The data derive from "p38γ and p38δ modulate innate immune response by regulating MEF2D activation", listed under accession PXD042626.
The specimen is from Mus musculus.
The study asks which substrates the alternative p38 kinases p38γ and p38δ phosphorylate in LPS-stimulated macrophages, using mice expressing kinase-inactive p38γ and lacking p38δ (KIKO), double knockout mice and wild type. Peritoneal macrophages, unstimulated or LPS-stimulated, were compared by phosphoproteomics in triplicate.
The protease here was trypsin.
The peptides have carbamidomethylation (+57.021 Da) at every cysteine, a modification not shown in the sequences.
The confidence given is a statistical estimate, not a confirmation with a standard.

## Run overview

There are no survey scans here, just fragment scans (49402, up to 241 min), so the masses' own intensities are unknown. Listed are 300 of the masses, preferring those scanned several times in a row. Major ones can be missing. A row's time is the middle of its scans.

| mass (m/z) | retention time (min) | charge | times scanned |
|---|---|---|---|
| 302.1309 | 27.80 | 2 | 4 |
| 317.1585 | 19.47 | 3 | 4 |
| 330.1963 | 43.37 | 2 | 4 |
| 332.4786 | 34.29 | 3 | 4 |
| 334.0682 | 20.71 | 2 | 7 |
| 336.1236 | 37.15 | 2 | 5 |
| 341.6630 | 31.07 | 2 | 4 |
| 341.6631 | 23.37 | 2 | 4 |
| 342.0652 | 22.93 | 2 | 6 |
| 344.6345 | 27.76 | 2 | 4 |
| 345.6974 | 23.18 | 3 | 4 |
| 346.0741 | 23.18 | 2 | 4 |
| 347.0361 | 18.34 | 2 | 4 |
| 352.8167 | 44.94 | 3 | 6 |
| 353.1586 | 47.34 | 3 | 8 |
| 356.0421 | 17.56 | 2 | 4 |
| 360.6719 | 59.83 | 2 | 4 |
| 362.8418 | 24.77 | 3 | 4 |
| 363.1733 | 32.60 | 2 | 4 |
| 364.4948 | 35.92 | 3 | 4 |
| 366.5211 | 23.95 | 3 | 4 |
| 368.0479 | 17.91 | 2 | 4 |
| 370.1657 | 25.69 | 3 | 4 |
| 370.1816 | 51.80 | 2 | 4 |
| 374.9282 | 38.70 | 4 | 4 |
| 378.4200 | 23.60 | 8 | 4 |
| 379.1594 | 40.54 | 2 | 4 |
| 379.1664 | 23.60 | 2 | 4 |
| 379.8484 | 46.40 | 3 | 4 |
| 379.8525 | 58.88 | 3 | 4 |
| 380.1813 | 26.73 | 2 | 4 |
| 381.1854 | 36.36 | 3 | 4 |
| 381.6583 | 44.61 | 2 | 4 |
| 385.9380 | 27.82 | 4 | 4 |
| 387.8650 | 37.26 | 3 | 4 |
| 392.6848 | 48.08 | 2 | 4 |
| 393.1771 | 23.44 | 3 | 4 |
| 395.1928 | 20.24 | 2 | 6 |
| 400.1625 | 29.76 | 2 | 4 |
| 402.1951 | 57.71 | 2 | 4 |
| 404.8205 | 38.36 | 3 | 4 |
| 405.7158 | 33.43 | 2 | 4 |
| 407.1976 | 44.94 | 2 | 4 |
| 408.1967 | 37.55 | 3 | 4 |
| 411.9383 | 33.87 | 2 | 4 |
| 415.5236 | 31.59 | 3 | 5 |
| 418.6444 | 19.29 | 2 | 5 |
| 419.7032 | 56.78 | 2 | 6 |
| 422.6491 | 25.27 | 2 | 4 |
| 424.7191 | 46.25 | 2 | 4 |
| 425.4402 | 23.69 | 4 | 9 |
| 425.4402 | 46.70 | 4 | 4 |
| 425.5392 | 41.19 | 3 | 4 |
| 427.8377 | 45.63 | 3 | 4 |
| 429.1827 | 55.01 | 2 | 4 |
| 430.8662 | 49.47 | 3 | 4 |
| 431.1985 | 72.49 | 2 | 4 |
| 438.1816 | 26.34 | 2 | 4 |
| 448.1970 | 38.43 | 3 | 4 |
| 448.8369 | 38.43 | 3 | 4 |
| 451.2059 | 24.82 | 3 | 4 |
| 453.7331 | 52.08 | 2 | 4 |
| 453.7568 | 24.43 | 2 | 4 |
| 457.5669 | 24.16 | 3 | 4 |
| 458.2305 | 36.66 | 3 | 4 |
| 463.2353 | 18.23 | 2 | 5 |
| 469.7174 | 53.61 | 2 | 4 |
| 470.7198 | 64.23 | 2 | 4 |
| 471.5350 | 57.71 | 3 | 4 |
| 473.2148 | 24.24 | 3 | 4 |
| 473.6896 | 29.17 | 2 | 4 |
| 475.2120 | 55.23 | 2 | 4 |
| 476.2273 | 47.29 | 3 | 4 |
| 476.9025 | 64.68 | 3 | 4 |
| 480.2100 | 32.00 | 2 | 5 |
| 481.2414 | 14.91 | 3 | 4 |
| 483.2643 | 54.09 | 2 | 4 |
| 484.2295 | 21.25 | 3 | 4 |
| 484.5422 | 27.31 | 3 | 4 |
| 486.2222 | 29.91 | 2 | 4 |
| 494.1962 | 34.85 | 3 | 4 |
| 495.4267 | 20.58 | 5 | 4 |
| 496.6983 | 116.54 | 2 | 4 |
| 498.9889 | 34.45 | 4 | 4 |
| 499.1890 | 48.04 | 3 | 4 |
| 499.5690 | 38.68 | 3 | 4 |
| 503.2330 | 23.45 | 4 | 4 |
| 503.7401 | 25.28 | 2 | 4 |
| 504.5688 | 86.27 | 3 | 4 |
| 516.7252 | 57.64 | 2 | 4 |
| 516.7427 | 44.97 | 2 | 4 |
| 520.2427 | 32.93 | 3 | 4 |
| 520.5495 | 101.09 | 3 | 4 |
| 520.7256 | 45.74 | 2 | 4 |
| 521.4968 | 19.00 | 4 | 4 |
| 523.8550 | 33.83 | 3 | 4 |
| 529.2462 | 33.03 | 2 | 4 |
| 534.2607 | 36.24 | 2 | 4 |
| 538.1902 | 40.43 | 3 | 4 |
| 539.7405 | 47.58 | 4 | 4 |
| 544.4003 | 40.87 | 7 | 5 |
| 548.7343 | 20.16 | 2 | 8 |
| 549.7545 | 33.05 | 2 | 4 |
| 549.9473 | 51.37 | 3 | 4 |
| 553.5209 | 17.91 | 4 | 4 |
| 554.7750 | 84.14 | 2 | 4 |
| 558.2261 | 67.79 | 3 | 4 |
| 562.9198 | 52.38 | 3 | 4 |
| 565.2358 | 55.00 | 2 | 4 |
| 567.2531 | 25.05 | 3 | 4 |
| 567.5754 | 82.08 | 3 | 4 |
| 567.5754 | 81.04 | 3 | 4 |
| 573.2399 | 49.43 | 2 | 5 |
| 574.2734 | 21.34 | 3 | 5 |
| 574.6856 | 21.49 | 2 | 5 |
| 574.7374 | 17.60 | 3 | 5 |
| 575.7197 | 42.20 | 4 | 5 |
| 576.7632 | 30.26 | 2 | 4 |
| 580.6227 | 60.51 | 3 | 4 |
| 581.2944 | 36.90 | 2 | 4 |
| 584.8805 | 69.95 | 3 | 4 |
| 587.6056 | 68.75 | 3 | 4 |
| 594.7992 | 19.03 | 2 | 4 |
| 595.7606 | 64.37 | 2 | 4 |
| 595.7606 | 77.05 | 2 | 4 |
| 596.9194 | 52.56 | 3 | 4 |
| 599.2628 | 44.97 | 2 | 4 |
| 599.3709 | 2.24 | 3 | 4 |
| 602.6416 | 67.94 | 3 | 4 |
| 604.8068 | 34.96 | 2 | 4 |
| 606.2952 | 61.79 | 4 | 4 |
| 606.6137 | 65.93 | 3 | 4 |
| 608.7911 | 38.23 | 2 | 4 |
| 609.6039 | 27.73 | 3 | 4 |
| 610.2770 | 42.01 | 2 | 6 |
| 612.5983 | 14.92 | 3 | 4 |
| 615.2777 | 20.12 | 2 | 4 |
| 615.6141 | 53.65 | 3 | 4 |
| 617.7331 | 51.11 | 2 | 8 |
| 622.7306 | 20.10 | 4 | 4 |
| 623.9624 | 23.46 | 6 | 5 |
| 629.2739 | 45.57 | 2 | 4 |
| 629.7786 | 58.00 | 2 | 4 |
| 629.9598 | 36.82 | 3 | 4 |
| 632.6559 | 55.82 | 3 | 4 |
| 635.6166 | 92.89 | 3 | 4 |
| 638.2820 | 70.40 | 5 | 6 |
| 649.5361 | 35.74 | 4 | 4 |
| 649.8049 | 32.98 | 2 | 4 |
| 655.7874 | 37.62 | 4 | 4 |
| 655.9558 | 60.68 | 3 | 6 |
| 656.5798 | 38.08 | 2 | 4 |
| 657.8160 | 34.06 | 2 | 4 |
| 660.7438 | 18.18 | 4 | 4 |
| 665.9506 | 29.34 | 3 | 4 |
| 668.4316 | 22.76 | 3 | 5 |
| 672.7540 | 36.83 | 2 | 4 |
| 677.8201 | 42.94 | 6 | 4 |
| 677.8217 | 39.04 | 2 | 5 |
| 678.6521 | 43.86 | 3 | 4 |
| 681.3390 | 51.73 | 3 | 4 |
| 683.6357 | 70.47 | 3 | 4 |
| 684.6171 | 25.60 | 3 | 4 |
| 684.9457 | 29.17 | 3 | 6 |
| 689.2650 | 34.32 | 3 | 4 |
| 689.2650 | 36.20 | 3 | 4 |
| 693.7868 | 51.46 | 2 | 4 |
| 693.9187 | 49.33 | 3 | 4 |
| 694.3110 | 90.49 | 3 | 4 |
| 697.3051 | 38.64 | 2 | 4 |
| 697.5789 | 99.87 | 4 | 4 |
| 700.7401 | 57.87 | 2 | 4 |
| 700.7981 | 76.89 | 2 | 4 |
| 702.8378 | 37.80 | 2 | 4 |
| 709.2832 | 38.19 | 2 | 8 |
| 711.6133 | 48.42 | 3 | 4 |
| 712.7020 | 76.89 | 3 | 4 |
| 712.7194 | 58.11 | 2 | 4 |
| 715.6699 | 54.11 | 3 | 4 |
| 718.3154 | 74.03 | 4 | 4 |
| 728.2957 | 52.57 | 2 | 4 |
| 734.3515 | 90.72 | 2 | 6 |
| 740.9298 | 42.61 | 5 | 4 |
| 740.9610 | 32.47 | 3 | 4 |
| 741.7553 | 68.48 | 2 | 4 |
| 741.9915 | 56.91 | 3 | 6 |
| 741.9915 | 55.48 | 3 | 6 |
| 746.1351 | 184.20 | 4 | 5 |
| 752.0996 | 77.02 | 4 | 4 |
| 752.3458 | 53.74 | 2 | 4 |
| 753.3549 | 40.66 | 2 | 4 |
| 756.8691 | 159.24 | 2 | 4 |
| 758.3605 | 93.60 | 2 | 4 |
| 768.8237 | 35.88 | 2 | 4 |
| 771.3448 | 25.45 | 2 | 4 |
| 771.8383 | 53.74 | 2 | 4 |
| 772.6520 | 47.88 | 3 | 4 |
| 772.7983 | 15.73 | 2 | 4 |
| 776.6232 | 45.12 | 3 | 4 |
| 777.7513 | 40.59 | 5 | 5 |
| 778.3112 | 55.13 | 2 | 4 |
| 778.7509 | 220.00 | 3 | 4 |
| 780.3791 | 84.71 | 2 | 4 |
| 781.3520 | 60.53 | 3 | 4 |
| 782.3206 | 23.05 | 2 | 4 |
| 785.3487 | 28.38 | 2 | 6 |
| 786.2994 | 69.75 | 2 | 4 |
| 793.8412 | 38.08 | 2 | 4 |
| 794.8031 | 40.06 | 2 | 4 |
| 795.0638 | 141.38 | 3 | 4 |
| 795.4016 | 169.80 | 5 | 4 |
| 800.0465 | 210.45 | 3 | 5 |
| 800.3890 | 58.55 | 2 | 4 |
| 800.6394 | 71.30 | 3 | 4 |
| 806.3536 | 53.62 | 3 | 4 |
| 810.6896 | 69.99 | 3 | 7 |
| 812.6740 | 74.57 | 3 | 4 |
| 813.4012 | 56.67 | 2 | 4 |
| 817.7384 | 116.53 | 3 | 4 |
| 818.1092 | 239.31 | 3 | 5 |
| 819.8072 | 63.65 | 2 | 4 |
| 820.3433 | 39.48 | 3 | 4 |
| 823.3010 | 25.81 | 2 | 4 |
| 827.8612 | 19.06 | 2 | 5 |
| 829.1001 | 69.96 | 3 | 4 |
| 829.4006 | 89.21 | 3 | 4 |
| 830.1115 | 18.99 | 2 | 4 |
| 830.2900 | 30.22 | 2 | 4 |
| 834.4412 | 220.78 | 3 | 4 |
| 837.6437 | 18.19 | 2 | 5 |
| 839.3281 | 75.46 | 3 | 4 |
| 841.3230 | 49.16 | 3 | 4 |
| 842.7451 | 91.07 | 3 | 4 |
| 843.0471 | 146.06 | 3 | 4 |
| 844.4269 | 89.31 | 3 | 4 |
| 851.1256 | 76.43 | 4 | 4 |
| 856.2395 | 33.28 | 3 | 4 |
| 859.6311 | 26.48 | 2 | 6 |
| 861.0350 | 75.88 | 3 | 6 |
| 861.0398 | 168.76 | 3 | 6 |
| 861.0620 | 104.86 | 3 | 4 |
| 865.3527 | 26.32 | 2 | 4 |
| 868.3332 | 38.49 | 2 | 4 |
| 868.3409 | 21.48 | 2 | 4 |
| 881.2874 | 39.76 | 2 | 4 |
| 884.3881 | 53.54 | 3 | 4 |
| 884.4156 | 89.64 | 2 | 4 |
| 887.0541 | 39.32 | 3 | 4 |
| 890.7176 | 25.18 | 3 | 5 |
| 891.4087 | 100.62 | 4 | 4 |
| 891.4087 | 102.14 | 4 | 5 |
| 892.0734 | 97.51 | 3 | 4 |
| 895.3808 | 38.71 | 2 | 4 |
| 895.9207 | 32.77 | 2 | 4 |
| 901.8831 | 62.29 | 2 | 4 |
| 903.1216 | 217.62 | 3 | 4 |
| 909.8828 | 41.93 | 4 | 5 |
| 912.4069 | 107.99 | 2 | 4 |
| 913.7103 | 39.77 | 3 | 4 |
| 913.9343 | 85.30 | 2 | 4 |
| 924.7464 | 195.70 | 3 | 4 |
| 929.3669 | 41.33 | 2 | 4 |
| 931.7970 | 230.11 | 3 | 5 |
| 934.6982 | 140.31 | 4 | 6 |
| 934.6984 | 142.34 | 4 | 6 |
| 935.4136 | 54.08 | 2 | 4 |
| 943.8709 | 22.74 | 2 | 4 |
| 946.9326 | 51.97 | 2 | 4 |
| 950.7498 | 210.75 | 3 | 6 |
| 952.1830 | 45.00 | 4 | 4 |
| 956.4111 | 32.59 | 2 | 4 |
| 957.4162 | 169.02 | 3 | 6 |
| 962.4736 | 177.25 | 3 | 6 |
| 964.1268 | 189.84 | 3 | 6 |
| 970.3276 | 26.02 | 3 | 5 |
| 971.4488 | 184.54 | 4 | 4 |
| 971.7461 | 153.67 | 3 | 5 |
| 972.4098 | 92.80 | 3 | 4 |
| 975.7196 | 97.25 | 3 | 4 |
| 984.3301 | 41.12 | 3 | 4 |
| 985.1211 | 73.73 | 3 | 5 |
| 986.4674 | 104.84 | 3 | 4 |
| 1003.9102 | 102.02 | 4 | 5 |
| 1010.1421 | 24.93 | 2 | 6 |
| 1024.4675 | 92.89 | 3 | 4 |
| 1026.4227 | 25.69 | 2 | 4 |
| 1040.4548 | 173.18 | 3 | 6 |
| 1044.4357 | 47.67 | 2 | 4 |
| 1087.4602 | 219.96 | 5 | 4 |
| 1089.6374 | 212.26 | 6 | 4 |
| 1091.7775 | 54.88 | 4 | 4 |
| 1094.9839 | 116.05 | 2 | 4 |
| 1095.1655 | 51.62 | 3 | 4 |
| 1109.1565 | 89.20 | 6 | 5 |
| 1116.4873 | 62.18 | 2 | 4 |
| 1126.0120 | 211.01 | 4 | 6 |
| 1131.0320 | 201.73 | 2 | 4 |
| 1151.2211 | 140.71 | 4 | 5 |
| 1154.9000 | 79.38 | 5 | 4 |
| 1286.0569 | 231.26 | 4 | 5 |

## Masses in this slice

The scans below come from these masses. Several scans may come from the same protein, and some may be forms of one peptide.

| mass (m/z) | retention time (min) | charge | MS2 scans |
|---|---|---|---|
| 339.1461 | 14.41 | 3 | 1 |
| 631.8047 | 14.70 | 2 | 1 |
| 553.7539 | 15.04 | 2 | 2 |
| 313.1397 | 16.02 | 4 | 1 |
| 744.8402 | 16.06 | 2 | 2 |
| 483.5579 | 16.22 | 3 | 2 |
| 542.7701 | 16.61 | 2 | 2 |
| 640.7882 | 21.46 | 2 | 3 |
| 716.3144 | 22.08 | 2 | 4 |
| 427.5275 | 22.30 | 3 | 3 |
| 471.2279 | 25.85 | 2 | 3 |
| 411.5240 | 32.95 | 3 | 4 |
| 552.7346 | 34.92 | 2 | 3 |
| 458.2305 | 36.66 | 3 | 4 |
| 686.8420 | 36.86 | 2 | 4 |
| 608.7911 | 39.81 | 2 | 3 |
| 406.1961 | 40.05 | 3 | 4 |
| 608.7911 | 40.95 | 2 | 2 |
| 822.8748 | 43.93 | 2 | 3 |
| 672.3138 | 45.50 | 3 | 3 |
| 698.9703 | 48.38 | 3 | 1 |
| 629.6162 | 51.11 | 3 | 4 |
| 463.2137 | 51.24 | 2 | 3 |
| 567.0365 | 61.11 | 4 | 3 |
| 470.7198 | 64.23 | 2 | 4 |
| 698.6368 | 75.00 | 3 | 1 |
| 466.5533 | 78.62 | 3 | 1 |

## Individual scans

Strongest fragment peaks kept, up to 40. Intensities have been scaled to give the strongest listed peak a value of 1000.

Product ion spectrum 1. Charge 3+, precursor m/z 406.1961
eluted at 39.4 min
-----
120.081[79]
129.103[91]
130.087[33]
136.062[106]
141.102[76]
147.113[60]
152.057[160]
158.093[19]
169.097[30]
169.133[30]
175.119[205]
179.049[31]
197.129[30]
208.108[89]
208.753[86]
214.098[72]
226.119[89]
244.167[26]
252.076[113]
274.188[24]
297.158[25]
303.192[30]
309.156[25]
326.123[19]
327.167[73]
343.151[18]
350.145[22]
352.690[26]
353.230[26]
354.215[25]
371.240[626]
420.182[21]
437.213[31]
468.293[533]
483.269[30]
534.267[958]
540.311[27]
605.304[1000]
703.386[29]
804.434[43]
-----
Fragment ions: 141.10 a2; 158.09 y1-NH3; 169.10 b2; 175.12 y1; 274.19 y2; 297.16 b3; 309.16 PQT-H2O internal; 327.17 PQT internal; 353.23 y3-H2O; 354.22 y3-NH3; 371.24 y3; 468.29 y4
What it could be:
1. APQTSS[Phospho]PPPVR (uncertain, 55%)
2. APQTS[Phospho]SPPPVR (outside chance, 30%)
3. APQT[Phospho]SSPPPVR (outside chance, 10%)
The site of the modification is ambiguous.
Protein: Serine/arginine repetitive matrix protein 1 (Srrm1, Q52KI8)

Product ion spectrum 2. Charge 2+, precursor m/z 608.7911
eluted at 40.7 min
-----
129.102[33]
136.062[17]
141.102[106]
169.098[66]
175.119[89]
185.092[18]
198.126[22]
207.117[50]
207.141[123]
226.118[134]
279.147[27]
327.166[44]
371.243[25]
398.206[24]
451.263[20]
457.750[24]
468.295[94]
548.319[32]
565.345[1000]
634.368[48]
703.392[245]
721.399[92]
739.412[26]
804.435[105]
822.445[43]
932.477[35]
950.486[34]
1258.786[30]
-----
Fragment ions: 141.10 a2; 169.10 b2; 175.12 y1; 198.13 PQ-CO internal; 226.12 PQ internal; 279.15 b3-H2O; 327.17 PQT internal; 371.24 y3; 398.21 b4; 451.26 y4-NH3; 468.30 y4; 548.32 y5-NH3; 565.35 y5; 634.37 y6-H3PO4; 721.40 y7-H3PO4; 822.45 y8-H3PO4
What it could be:
1. APQTSS[Phospho]PPPVR (probable, 90%)
Protein: Serine/arginine repetitive matrix protein 1 (Srrm1, Q52KI8)

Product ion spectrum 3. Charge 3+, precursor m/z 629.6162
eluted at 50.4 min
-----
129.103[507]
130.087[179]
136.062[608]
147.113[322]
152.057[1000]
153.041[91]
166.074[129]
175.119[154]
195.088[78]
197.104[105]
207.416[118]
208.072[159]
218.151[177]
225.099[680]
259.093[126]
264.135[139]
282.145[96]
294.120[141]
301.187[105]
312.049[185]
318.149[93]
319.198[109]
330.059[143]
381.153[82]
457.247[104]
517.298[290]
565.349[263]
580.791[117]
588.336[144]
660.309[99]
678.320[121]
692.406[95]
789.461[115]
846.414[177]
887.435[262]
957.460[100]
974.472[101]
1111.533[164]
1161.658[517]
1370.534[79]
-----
Fragment ions: 129.10 y1-H2O; 130.09 y1-NH3; 147.11 y1; 197.10 a2; 218.15 y2; 225.10 b2; 294.12 b3-H3PO4; 301.19 y3-H2O; 319.20 y3; 381.15 b4-H3PO4; 517.30 y5; 588.34 y6; 678.32 b7-H3PO4; 846.41 y8; 957.46 y9-NH3; 974.47 y9; 1111.53 y10; 1370.53 b12
What it could be:
1. SHS[Phospho]SPSLHQEEAPTTAK (uncertain, 50%)
2. SHSS[Phospho]PSLHQEEAPTTAK (outside chance, 35%)
3. SHSSPS[Phospho]LHQEEAPTTAK (outside chance, 10%)
The site of the modification is ambiguous.
Protein: PH and SEC7 domain-containing protein 4 (Psd4, Q8BLR5)

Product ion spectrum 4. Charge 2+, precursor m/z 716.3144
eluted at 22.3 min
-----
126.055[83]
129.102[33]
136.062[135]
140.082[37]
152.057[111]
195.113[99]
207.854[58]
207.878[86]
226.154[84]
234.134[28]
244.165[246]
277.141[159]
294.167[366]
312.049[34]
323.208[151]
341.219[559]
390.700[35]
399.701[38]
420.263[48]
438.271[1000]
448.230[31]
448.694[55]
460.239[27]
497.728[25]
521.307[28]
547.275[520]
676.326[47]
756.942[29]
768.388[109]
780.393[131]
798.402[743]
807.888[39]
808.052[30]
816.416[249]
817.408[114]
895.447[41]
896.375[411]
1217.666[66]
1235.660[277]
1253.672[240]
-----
Fragment ions: 129.10 y1-H2O; 195.11 PP internal; 226.15 y2-H2O; 244.17 y2; 277.14 b2-NH3; 294.17 b2; 323.21 y3-H2O; 341.22 y3; 420.26 y4-H2O; 438.27 y4; 448.69 b8-H3PO4^2+; 460.24 b4-H2O; 521.31 y5-H3PO4; 547.28 b5-H3PO4; 896.38 b8-H3PO4
What it could be:
1. HRPSS[Phospho]PAT[Phospho]PPPK (favoured, 75%)
2. HRPS[Phospho]SPAT[Phospho]PPPK (outside chance, 25%)
The site of the modification is ambiguous.
Protein: Serine/arginine repetitive matrix protein 1 (Srrm1, Q52KI8)

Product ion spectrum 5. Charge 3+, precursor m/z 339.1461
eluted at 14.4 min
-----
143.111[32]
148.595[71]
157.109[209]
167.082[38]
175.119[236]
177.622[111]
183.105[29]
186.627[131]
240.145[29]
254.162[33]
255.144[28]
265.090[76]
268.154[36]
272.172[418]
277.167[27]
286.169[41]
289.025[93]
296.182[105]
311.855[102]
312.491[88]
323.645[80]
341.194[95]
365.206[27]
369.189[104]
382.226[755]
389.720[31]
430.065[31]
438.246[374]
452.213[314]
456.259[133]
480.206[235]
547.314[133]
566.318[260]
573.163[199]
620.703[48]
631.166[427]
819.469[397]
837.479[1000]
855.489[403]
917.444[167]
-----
Fragment ions: 148.60 b2-NH3^2+; 157.11 b2^2+; 175.12 y1; 240.15 b4-H3PO4^2+; 254.16 y2-H2O; 255.14 y2-NH3; 272.17 y2; 296.18 b2-NH3; 323.65 b5-H3PO4^2+; 341.19 y3-H3PO4; 382.23 b3-H3PO4; 438.25 y4-H3PO4; 452.21 a3; 480.21 b3
What it could be:
1. RRS[Phospho]PS[Phospho]PR (probable, 90%)
Protein: Serine/arginine repetitive matrix protein 1 (Srrm1, Q52KI8) (or a close relative)

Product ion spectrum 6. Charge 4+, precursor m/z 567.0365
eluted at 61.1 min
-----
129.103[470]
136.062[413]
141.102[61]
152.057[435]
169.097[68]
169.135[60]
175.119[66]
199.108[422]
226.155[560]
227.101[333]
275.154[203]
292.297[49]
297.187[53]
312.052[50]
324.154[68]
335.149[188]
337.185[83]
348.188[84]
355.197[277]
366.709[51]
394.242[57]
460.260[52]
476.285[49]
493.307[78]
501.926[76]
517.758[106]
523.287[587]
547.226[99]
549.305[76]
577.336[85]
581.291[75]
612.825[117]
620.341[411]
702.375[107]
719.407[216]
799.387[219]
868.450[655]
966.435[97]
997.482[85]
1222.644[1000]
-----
Fragment ions: 129.10 y1-H2O; 141.10 a2; 169.10 b2; 199.11 PE-CO internal; 226.16 PK internal; 227.10 PE internal; 297.19 b3; 324.15 PEP internal; 337.19 KPE-H2O internal; 348.19 y3; 355.20 KPE internal; 394.24 b4; 476.29 y4; 523.29 b5; 549.31 PKPEP internal; 581.29 PEPKE internal; 620.34 b6; 702.38 y6; 719.41 b7; 868.45 y8-H3PO4; 966.44 y8; 997.48 y9-H3PO4; 1222.64 y11-H3PO4
What it could be:
1. APKPEPVPEPKEPS[Phospho]PEKNSK (secure, 99%)
Protein: Serine/arginine repetitive matrix protein 1 (Srrm1, Q52KI8)

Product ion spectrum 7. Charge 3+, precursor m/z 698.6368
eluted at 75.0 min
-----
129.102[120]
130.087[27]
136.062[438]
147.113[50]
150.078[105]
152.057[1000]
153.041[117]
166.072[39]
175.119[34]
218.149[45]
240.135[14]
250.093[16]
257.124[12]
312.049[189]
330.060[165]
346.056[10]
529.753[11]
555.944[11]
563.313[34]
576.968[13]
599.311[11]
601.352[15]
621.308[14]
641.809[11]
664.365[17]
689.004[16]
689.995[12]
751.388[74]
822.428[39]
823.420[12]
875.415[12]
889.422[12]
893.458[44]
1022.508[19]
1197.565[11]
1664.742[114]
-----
Fragment ions: 175.12 y1; 563.31 y5; 664.37 y6; 751.39 y7; 822.43 y8; 893.46 y9; 1022.51 y10
What it could be:
1. GTS[Phospho]RPGT[Phospho]PSAEAASTSSTLR (outside chance, 25%)
2. GTSRPGT[Phospho]PS[Phospho]AEAASTSSTLR (outside chance, 25%)
3. GT[Phospho]SRPGT[Phospho]PSAEAASTSSTLR (outside chance, 20%)
4. GTS[Phospho]RPGTPS[Phospho]AEAASTSSTLR (outside chance, 10%)
The site of the modification is ambiguous.
Protein: General transcription factor IIF subunit 1 (Gtf2f1, Q3THK3), if the peptide is right

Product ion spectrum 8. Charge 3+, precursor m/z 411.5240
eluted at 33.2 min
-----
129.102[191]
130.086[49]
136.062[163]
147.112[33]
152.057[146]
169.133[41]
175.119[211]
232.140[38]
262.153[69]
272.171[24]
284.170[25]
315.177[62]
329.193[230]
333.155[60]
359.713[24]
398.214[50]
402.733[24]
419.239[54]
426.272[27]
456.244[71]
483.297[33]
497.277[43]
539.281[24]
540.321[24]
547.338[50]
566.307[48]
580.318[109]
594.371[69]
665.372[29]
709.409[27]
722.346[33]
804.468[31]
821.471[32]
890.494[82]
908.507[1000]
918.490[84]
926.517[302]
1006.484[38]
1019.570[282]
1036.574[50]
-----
Fragment ions: 175.12 y1; 232.14 y2; 329.19 y3; 398.21 y4-H3PO4; 497.28 y5-H3PO4; 540.32 b5-H3PO4; 1006.48 y9-H3PO4
What it could be:
1. KSRVS[Phospho]VS[Phospho]PGR (uncertain, 60%)
2. KS[Phospho]RVSVS[Phospho]PGR (uncertain, 40%)
The site of the modification is ambiguous.
Protein: Serine/arginine repetitive matrix protein 1 (Srrm1, Q52KI8)

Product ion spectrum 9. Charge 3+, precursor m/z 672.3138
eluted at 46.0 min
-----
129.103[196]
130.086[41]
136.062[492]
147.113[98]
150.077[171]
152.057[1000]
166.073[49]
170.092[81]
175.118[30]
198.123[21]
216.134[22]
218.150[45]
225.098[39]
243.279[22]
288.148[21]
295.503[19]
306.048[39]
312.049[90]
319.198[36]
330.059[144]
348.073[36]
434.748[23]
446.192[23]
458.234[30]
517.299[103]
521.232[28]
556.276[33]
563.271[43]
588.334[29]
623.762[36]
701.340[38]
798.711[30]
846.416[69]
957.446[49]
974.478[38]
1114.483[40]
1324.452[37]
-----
Fragment ions: 129.10 y1-H2O; 130.09 y1-NH3; 147.11 y1; 198.12 b2-H2O; 216.13 b2; 218.15 y2; 319.20 y3; 517.30 y5; 521.23 b9^2+; 556.28 y10^2+; 588.33 y6; 846.42 y8; 957.45 y9-NH3; 974.48 y9
What it could be:
1. KSHSS[Phospho]PSLHQEEAPTTAK (uncertain, 55%)
2. KSHS[Phospho]SPSLHQEEAPTTAK (outside chance, 25%)
3. KSHSSPS[Phospho]LHQEEAPTTAK (outside chance, 15%)
The site of the modification is ambiguous.
Protein: PH and SEC7 domain-containing protein 4 (Psd4, Q8BLR5)

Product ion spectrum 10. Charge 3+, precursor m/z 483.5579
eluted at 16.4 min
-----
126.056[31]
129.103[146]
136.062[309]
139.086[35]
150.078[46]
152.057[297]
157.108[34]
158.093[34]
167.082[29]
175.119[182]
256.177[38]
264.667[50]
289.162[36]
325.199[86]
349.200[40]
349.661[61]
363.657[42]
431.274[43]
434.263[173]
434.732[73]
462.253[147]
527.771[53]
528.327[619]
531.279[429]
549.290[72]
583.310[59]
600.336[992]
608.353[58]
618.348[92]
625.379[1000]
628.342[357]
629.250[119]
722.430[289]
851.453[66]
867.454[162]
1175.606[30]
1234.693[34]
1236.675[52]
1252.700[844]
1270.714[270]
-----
Fragment ions: 157.11 y1-H2O; 158.09 y1-NH3; 175.12 y1; 256.18 b2; 264.67 y4^2+; 325.20 b3-H3PO4; 363.66 b6-H3PO4^2+; 431.27 y3; 462.25 b4-H3PO4; 528.33 y4; 608.35 y5-NH3; 625.38 y5; 629.25 b5-H3PO4; 722.43 y6
What it could be:
1. RVS[Phospho]HS[Phospho]PPPKQR (secure, 99%)
Protein: Serine/arginine repetitive matrix protein 1 (Srrm1, Q52KI8)

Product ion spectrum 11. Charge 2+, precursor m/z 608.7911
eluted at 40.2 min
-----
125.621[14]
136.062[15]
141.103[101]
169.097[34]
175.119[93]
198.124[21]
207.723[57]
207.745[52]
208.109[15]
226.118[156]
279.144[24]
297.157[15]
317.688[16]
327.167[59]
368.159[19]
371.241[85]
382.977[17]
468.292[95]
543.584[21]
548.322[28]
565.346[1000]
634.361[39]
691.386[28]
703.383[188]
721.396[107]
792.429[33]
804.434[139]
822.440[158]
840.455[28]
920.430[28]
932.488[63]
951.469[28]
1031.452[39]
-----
The same precursor as scan 2 and at about the same time. Shared peaks include scan 2's b2, y1, y3, y4 and y5.
Fragment ions: 141.10 a2; 169.10 b2; 175.12 y1; 198.12 PQ-CO internal; 226.12 PQ internal; 279.14 b3-H2O; 297.16 b3; 317.69 y6-H3PO4^2+; 327.17 PQT internal; 371.24 y3; 468.29 y4; 548.32 y5-NH3; 565.35 y5; 634.36 y6-H3PO4; 721.40 y7-H3PO4; 822.44 y8-H3PO4; 920.43 y8; 1031.45 y9-NH3
What it could be:
1. APQTSS[Phospho]PPPVR (probable, 95%)
Protein: Serine/arginine repetitive matrix protein 1 (Srrm1, Q52KI8)

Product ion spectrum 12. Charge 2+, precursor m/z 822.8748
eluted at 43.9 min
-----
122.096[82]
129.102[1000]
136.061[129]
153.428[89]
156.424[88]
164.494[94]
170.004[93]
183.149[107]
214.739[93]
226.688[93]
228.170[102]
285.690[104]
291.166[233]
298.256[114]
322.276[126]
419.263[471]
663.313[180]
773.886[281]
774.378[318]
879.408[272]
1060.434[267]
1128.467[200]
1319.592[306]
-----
Fragment ions: 129.10 y1-H2O; 228.17 b2; 291.17 y3; 419.26 y4; 773.89 parent-H3PO4^2+; 774.38 y7-H2O; 879.41 y8; 1319.59 y12-H3PO4
What it could be:
1. KVELS[Phospho]ESEEDKGSK (probable, 85%)
2. KVELSES[Phospho]EEDKGSK (outside chance, 5%)
The site of the modification is ambiguous.
Protein: Serine/arginine repetitive matrix protein 1 (Srrm1, Q52KI8)

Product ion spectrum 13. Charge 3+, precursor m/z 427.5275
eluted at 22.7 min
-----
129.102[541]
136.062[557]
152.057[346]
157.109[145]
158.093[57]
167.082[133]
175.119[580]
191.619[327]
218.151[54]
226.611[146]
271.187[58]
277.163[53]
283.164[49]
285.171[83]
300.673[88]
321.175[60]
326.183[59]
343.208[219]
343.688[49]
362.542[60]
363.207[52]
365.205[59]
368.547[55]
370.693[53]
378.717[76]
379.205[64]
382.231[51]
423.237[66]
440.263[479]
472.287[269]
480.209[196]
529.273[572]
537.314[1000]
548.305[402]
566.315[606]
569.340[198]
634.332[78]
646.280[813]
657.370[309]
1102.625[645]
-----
Fragment ions: 157.11 b2^2+; 158.09 y1-NH3; 175.12 y1; 191.62 b3-H3PO4^2+; 326.18 y3-NH3; 343.21 y3; 382.23 b3-H3PO4; 423.24 y4-NH3; 440.26 y4; 480.21 b3; 537.31 y5; 646.28 b5-H3PO4
What it could be:
1. RRS[Phospho]PS[Phospho]PPPAR (secure, 99%)
Protein: Serine/arginine repetitive matrix protein 1 (Srrm1, Q52KI8)

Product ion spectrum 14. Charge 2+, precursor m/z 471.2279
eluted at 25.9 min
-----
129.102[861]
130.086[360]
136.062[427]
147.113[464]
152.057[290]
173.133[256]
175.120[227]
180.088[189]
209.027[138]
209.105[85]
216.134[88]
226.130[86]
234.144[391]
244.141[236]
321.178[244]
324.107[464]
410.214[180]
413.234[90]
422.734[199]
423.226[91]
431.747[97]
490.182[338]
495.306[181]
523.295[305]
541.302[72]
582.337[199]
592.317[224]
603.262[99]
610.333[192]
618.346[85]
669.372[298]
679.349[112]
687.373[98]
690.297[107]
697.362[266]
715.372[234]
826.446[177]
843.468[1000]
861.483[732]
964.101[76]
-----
Fragment ions: 129.10 y1-H2O; 130.09 y1-NH3; 147.11 y1; 216.13 y2-H2O; 226.13 b2-H3PO4; 234.14 y2; 321.18 y3; 324.11 b2; 410.21 b4-H3PO4; 490.18 b4-H2O; 523.30 b5-H3PO4; 603.26 b5-H2O; 610.33 b6-H3PO4; 618.35 y6; 687.37 y7-H3PO4; 690.30 b6-H2O; 697.36 b7-H3PO4
What it could be:
1. RS[Phospho]PSLSSK (secure, 98%)
Protein: Serine/arginine repetitive matrix protein 1 (Srrm1, Q52KI8)

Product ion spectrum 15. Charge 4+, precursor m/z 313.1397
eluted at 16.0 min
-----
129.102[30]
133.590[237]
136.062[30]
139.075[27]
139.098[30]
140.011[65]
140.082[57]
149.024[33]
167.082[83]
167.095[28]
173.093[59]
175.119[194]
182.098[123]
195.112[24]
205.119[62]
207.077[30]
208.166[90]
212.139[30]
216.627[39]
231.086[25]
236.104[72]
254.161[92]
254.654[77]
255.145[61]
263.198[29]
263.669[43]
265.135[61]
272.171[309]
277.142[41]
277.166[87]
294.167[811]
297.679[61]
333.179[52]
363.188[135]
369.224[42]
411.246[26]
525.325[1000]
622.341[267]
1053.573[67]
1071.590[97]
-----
Fragment ions: 139.08 b2-NH3^2+; 175.12 y1; 182.10 b3-H3PO4^2+; 231.09 b3^2+; 254.16 y2-H2O; 254.65 y4-NH3^2+; 255.15 y2-NH3; 272.17 y2; 277.14 b2-NH3; 294.17 b2; 297.68 y5-H3PO4^2+; 363.19 b3-H3PO4; 411.25 y3-NH3; 525.33 y4
What it could be:
1. RHS[Phospho]PS[Phospho]PRPR (secure, 99%)
Protein: Serine/arginine repetitive matrix protein 1 (Srrm1, Q52KI8)

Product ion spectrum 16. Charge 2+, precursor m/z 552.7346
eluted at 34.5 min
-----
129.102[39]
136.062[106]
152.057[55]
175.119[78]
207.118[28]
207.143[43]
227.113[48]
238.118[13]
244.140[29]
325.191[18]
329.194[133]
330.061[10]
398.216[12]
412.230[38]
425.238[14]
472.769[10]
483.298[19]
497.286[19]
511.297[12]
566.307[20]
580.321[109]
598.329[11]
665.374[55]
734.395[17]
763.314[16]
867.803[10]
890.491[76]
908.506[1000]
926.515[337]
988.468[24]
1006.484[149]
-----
Fragment ions: 175.12 y1; 227.11 b2-NH3; 244.14 b2; 329.19 y3; 398.22 y4-H3PO4; 412.23 b4-H3PO4; 497.29 y5-H3PO4; 511.30 b5-H3PO4
What it could be:
1. SRVS[Phospho]VS[Phospho]PGR (probable, 90%)
Protein: Serine/arginine repetitive matrix protein 1 (Srrm1, Q52KI8)

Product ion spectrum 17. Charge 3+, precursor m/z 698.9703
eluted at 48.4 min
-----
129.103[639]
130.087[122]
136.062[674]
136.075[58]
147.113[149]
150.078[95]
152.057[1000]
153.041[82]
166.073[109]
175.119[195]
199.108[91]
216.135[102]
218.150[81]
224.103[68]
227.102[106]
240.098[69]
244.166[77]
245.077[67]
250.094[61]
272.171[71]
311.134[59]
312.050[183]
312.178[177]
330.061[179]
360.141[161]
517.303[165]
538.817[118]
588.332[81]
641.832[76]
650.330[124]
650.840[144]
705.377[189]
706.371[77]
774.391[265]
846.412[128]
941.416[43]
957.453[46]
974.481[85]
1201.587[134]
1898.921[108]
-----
Fragment ions: 129.10 y1-H2O; 130.09 y1-NH3; 147.11 y1; 199.11 b2-NH3; 216.14 b2; 218.15 y2; 517.30 y5; 588.33 y6; 846.41 y8; 957.45 y9-NH3; 974.48 y9
What it could be:
1. KSHS[Phospho]S[Phospho]PSLHQEEAPTTAK (outside chance, 35%)
2. KSHSS[Phospho]PS[Phospho]LHQEEAPTTAK (outside chance, 35%)
3. KSHS[Phospho]SPS[Phospho]LHQEEAPTTAK (outside chance, 15%)
The site of the modification is ambiguous.
Protein: PH and SEC7 domain-containing protein 4 (Psd4, Q8BLR5)

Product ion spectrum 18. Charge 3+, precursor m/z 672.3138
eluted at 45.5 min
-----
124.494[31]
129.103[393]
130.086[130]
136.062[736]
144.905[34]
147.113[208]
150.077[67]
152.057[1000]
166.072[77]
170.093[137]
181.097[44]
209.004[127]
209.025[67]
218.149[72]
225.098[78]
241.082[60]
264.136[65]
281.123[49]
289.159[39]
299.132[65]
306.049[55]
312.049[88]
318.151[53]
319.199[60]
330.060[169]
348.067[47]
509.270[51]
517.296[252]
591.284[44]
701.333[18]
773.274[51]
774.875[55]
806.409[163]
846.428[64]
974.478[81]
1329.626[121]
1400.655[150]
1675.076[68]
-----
Fragment ions: 129.10 y1-H2O; 130.09 y1-NH3; 147.11 y1; 218.15 y2; 319.20 y3; 517.30 y5; 806.41 b8-H3PO4; 846.43 y8; 974.48 y9; 1329.63 b12-H3PO4; 1400.66 b13-H3PO4
What it could be:
1. KSHSS[Phospho]PSLHQEEAPTTAK (uncertain, 45%)
2. KSHSSPS[Phospho]LHQEEAPTTAK (outside chance, 20%)
3. KSHS[Phospho]SPSLHQEEAPTTAK (outside chance, 15%)
4. KS[Phospho]HSSPSLHQEEAPTTAK (outside chance, 10%)
The site of the modification is ambiguous.
Protein: PH and SEC7 domain-containing protein 4 (Psd4, Q8BLR5)

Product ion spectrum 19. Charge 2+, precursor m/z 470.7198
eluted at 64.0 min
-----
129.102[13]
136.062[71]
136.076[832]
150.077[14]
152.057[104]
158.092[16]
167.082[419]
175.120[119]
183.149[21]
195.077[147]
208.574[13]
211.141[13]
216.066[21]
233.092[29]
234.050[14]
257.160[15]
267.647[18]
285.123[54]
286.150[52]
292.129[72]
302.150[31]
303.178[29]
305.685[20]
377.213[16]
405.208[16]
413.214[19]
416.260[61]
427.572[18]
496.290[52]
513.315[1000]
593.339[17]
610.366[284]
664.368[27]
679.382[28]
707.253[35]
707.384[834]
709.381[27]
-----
Fragment ions: 136.08 Imm-Y; 158.09 y1-NH3; 175.12 y1; 233.09 b2-H3PO4; 257.16 y4^2+; 286.15 y2-NH3; 303.18 y2; 305.69 y5^2+; 416.26 y3; 496.29 y4-NH3; 513.32 y4; 593.34 y5-NH3; 610.37 y5; 679.38 y6-H3PO4
What it could be:
1. YS[Phospho]PPIQR (secure, 99%)
Protein: Serine/arginine repetitive matrix protein 1 (Srrm1, Q52KI8)

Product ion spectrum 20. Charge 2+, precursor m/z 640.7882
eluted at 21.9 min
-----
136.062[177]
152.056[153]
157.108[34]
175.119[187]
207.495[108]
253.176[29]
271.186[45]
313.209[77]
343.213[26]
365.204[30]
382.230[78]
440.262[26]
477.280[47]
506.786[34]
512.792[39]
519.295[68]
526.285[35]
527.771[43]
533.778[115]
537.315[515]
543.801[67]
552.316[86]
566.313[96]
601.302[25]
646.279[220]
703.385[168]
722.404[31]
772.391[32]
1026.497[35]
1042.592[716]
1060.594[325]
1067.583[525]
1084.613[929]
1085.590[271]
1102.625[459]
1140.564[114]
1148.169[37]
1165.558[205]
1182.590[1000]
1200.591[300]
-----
The same neutral mass as scan 13, in a different charge state. Shared peaks include that scan's y1, y3, y4 and y5.
Fragment ions: 157.11 y1-H2O; 175.12 y1; 313.21 b2; 343.21 y3; 382.23 b3-H3PO4; 440.26 y4; 537.32 y5; 646.28 b5-H3PO4; 703.39 y7-H3PO4; 1026.50 y9-H3PO4
What it could be:
1. RRS[Phospho]PS[Phospho]PPPAR (secure, 99%)
Protein: Serine/arginine repetitive matrix protein 1 (Srrm1, Q52KI8)

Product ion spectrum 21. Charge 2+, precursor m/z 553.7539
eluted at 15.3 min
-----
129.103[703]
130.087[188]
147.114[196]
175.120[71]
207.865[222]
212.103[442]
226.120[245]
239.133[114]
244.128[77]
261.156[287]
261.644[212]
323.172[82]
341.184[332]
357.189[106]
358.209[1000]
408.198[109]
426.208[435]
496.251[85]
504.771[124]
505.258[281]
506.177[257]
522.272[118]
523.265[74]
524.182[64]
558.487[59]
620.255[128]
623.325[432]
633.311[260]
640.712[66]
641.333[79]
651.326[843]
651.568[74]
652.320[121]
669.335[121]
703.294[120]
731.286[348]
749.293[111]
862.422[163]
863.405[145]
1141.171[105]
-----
Fragment ions: 129.10 y1-H2O; 130.09 y1-NH3; 147.11 y1; 212.10 PN internal; 226.12 PQ internal; 244.13 y2-NH3; 261.16 y2; 323.17 PQP internal; 341.18 y3-NH3; 357.19 b3; 358.21 y3; 426.21 b4-H3PO4; 504.77 parent-H3PO4^2+; 506.18 b4-H2O; 523.27 b5-H3PO4; 524.18 b4; 651.33 b6-H3PO4; 731.29 b6-H2O; 749.29 b6; 862.42 b8-H3PO4
What it could be:
1. EARS[Phospho]PQPNK (secure, 99%)
Protein: Serine/arginine repetitive matrix protein 1 (Srrm1, Q52KI8)

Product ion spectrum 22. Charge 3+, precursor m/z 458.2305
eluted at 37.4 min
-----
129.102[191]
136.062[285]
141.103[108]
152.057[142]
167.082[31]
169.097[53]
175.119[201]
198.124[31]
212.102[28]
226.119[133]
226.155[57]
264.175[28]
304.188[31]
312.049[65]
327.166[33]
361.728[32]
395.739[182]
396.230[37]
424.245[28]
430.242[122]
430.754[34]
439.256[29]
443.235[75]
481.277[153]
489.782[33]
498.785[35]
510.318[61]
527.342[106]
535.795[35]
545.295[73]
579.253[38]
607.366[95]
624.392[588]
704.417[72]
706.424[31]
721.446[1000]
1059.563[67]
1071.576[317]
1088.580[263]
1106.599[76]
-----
Relative to scan 2, this peptide measures about 156.10 Da heavier. The peaks in common include scan 2's b2 and y1. Shifted by that mass: that scan's y3 to 527.34 (y4 here), y4 to 624.39 (y5 here), y5 to 721.45 (y6 here).
Fragment ions: 141.10 a2; 169.10 b2; 175.12 y1; 198.12 PQ-CO internal; 226.12 PQ internal; 264.18 y4^2+; 304.19 y5-NH3^2+; 327.17 PQT internal; 395.74 y7-H3PO4^2+; 439.26 y8-H3PO4^2+; 489.78 y9-H3PO4^2+; 510.32 y4-NH3; 527.34 y4; 607.37 y5-NH3; 624.39 y5; 704.42 y6-NH3; 721.45 y6; 1106.60 y10-H3PO4
What it could be:
1. APQTSS[Phospho]PPPVRR (probable, 95%)
Protein: Serine/arginine repetitive matrix protein 1 (Srrm1, Q52KI8)

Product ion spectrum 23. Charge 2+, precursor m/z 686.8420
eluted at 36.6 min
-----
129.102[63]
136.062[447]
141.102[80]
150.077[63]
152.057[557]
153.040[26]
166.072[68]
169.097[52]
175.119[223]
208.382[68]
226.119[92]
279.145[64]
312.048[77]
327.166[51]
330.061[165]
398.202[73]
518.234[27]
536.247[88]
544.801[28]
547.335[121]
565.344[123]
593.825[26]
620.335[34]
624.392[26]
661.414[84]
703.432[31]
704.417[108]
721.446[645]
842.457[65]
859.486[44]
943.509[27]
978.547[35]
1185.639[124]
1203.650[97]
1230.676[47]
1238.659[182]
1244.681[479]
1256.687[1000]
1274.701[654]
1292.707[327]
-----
Same neutral mass as scan 22, at another charge. Shared peaks include that scan's b2, y1, y5 and y6.
Fragment ions: 141.10 a2; 169.10 b2; 175.12 y1; 279.15 b3-H2O; 327.17 PQT internal; 398.20 b4; 547.34 PPPVR internal; 624.39 y5; 704.42 y6-NH3; 721.45 y6; 978.55 y9-H3PO4; 1203.65 y11-H3PO4
What it could be:
1. APQTSS[Phospho]PPPVRR (probable, 90%)
2. APQTS[Phospho]SPPPVRR (outside chance, 5%)
The site of the modification is ambiguous.
Protein: Serine/arginine repetitive matrix protein 1 (Srrm1, Q52KI8)

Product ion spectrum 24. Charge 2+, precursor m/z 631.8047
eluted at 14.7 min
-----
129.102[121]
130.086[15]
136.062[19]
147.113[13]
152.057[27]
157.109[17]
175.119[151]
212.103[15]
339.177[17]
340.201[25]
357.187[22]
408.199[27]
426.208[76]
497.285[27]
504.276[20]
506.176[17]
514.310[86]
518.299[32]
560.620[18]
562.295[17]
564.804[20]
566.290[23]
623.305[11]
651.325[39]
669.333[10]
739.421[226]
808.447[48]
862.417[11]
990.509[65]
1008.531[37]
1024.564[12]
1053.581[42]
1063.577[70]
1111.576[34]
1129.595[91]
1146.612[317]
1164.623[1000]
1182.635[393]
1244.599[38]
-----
Fragment ions: 157.11 y1-H2O; 175.12 y1; 339.18 b3-H2O; 340.20 PNK internal; 357.19 b3; 426.21 b4-H3PO4; 497.29 y4-NH3; 506.18 b4-H2O; 514.31 y4; 518.30 y9-H3PO4^2+; 651.33 b6-H3PO4; 739.42 y6; 808.45 y7-H3PO4; 862.42 b8-H3PO4; 990.51 b9-H3PO4
What it could be:
1. EARS[Phospho]PQPNKR (secure, 99%)
Protein: Serine/arginine repetitive matrix protein 1 (Srrm1, Q52KI8)

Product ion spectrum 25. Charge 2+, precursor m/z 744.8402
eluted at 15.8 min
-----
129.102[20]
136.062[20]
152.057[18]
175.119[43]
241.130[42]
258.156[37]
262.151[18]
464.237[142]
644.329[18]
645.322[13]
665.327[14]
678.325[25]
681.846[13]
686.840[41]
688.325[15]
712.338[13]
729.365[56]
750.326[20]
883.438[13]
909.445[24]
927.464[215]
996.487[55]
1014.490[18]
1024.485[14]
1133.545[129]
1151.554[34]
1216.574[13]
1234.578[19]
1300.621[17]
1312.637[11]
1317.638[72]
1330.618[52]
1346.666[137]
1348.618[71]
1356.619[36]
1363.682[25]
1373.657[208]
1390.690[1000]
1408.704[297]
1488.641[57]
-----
Fragment ions: 175.12 y1; 241.13 b2-NH3; 258.16 b2; 464.24 y8^2+; 645.32 y11-H3PO4^2+; 712.34 y6-NH3; 729.37 y6; 927.46 y8; 996.49 y9-H3PO4; 1133.55 y10-H3PO4; 1216.57 b11-H3PO4
What it could be:
1. TRHS[Phospho]PTPQQSNR (probable, 95%)
Protein: Serine/arginine repetitive matrix protein 1 (Srrm1, Q52KI8)

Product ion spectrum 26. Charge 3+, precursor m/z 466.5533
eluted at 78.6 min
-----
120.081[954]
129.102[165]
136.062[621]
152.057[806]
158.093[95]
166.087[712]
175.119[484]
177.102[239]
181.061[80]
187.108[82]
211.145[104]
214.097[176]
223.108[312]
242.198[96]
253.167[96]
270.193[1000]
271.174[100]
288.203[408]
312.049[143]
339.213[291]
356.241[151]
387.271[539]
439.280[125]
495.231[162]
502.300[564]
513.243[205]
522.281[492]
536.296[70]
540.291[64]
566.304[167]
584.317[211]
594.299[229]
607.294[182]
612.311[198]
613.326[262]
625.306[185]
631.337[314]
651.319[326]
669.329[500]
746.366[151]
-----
Fragment ions: 158.09 y1-NH3; 175.12 y1; 242.20 a2; 253.17 b2-NH3; 270.19 b2; 271.17 y2-NH3; 288.20 y2; 339.21 b3-H3PO4; 387.27 y3; 502.30 y4; 613.33 y5-H2O; 631.34 y5; 669.33 b6-H3PO4; 746.37 y6
What it could be:
1. RLS[Phospho]QSDEDVIR (uncertain, 60%)
2. RLSQS[Phospho]DEDVIR (uncertain, 40%)
The site of the modification is ambiguous.
Protein: WD repeat-containing protein 26 (Wdr26, Q8C6G8)

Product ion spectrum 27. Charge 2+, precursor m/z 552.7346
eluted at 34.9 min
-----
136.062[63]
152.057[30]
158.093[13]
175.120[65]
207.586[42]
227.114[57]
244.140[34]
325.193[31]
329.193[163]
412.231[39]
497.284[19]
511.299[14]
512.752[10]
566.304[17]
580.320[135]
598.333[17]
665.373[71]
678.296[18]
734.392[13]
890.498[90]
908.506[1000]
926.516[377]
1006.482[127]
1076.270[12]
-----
The same precursor as scan 16 and at about the same time. Shared peaks include that scan's b2, y1 and y3.
Fragment ions: 158.09 y1-NH3; 175.12 y1; 227.11 b2-NH3; 244.14 b2; 325.19 b3-H2O; 329.19 y3; 412.23 b4-H3PO4; 497.28 y5-H3PO4; 511.30 b5-H3PO4; 678.30 b6-H3PO4
What it could be:
1. SRVS[Phospho]VS[Phospho]PGR (probable, 95%)
Protein: Serine/arginine repetitive matrix protein 1 (Srrm1, Q52KI8)

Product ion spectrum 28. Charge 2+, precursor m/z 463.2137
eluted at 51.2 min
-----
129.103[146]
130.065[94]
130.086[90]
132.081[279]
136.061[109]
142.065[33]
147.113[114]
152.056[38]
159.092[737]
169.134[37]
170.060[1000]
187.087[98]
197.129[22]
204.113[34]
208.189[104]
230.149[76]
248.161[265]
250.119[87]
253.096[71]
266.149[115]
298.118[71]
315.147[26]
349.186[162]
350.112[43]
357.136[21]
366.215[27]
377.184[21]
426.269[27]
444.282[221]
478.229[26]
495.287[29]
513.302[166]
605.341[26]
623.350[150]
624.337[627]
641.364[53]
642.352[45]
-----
Fragment ions: 129.10 y1-H2O; 130.09 y1-NH3; 147.11 y1; 159.09 Imm-W; 230.15 y2-H2O; 248.16 y2; 298.12 b2-NH3; 315.15 b2; 426.27 y4-H2O; 444.28 y4; 513.30 y5-H3PO4; 641.36 y6-H3PO4
What it could be:
1. WQS[Phospho]PVTK (secure, 99%)
Protein: Serine/arginine repetitive matrix protein 1 (Srrm1, Q52KI8)

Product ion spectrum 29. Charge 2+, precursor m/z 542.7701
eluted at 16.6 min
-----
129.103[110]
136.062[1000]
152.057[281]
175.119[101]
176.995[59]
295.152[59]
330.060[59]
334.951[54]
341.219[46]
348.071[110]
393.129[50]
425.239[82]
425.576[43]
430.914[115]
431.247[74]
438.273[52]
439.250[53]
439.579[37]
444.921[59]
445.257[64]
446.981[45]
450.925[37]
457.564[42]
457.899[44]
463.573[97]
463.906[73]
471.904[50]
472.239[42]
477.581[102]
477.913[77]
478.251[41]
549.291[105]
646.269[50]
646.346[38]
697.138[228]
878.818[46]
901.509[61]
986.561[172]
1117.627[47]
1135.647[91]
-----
Fragment ions: 129.10 y1-H2O; 341.22 y3; 438.27 y4; 549.29 b5-H3PO4; 646.35 b6-H3PO4
What it could be:
1. RVSHS[Phospho]PPPK (favoured, 80%)
2. RVS[Phospho]HSPPPK (outside chance, 10%)
The site of the modification is ambiguous.
Protein: Serine/arginine repetitive matrix protein 1 (Srrm1, Q52KI8)

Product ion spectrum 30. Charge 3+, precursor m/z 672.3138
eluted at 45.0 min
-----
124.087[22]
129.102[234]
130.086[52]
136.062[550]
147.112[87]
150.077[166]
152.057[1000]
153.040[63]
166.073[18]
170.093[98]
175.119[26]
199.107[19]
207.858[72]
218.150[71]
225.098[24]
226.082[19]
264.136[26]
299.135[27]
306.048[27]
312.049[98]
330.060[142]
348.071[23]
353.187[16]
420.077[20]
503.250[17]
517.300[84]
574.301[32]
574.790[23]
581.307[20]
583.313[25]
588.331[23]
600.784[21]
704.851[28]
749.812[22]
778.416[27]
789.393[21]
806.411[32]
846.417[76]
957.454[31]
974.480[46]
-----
Fragment ions: 129.10 y1-H2O; 130.09 y1-NH3; 147.11 y1; 199.11 b2-NH3; 218.15 y2; 353.19 b3; 517.30 y5; 588.33 y6; 600.78 b11-H3PO4^2+; 704.85 y13^2+; 749.81 b13^2+; 806.41 b8-H3PO4; 846.42 y8; 957.45 y9-NH3; 974.48 y9
What it could be:
1. KSHSS[Phospho]PSLHQEEAPTTAK (uncertain, 60%)
2. KSHS[Phospho]SPSLHQEEAPTTAK (outside chance, 30%)
The site of the modification is ambiguous.
Protein: PH and SEC7 domain-containing protein 4 (Psd4, Q8BLR5)

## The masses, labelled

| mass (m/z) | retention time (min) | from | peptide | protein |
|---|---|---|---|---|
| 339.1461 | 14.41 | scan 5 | RRS[Phospho]PS[Phospho]PR | Srrm1 (or a close relative) |
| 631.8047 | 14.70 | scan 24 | EARS[Phospho]PQPNKR | Srrm1 |
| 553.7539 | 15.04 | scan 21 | EARS[Phospho]PQPNK | Srrm1 |
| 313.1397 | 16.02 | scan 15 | RHS[Phospho]PS[Phospho]PRPR | Srrm1 |
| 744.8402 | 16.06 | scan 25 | TRHS[Phospho]PTPQQSNR | Srrm1 |
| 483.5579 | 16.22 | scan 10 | RVS[Phospho]HS[Phospho]PPPKQR | Srrm1 |
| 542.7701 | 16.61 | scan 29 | RVSHS[Phospho]PPPK (site uncertain) | Srrm1 |
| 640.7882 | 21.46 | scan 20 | RRS[Phospho]PS[Phospho]PPPAR | Srrm1 |
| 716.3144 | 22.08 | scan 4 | HRPSS[Phospho]PAT[Phospho]PPPK (site uncertain) | Srrm1 |
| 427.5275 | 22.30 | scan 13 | RRS[Phospho]PS[Phospho]PPPAR | Srrm1 |
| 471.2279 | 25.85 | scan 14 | RS[Phospho]PSLSSK | Srrm1 |
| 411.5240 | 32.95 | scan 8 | KSRVS[Phospho]VS[Phospho]PGR (site uncertain) | Srrm1 |
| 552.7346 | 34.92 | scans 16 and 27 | SRVS[Phospho]VS[Phospho]PGR | Srrm1 |
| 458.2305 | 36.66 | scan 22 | APQTSS[Phospho]PPPVRR | Srrm1 |
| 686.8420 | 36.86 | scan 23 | APQTSS[Phospho]PPPVRR (site uncertain) | Srrm1 |
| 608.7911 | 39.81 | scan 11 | APQTSS[Phospho]PPPVR | Srrm1 |
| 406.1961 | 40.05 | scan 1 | APQTSS[Phospho]PPPVR (site uncertain) | Srrm1 |
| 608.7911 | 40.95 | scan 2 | APQTSS[Phospho]PPPVR | Srrm1 |
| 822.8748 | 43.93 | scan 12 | KVELS[Phospho]ESEEDKGSK (site uncertain) | Srrm1 |
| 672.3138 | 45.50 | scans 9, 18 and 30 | KSHSS[Phospho]PSLHQEEAPTTAK (site uncertain) | Psd4 |
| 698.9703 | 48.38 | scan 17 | KSHS[Phospho]S[Phospho]PSLHQEEAPTTAK (site uncertain) | Psd4 |
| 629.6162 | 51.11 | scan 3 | SHS[Phospho]SPSLHQEEAPTTAK (site uncertain) | Psd4 |
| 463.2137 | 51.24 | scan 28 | WQS[Phospho]PVTK | Srrm1 |
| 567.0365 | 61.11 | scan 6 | APKPEPVPEPKEPS[Phospho]PEKNSK | Srrm1 |
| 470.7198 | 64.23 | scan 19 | YS[Phospho]PPIQR | Srrm1 |
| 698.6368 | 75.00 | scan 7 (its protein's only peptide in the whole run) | GTS[Phospho]RPGT[Phospho]PSAEAASTSSTLR (only a guess) | Gtf2f1, if the peptide is right (rests on one peptide) |
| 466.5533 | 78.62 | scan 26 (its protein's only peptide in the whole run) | RLS[Phospho]QSDEDVIR (site uncertain) | Wdr26 (rests on one peptide) |

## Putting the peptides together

- Scans 1, 2, 4, 5, 6, 8, 10, 11, 12, 13, 14, 15, 16, 19, 20, 21, 22, 23, 24, 25, 27, 28 and 29: 18 peptides of Serine/arginine repetitive matrix protein 1 (Srrm1, Q52KI8). These scans cover residues 247-266, 397-420, 423-432, 457-470, 548-554, 559-568, 607-613, 615-621, 653-663, 671-678 and 691-720 of its 946 residues. 1 of the peptides could also come from a close relative.
- Scans 3, 9, 17, 18 and 30: 2 peptides of PH and SEC7 domain-containing protein 4 (Psd4, Q8BLR5). These scans cover residues 965-982 of its 1005 residues.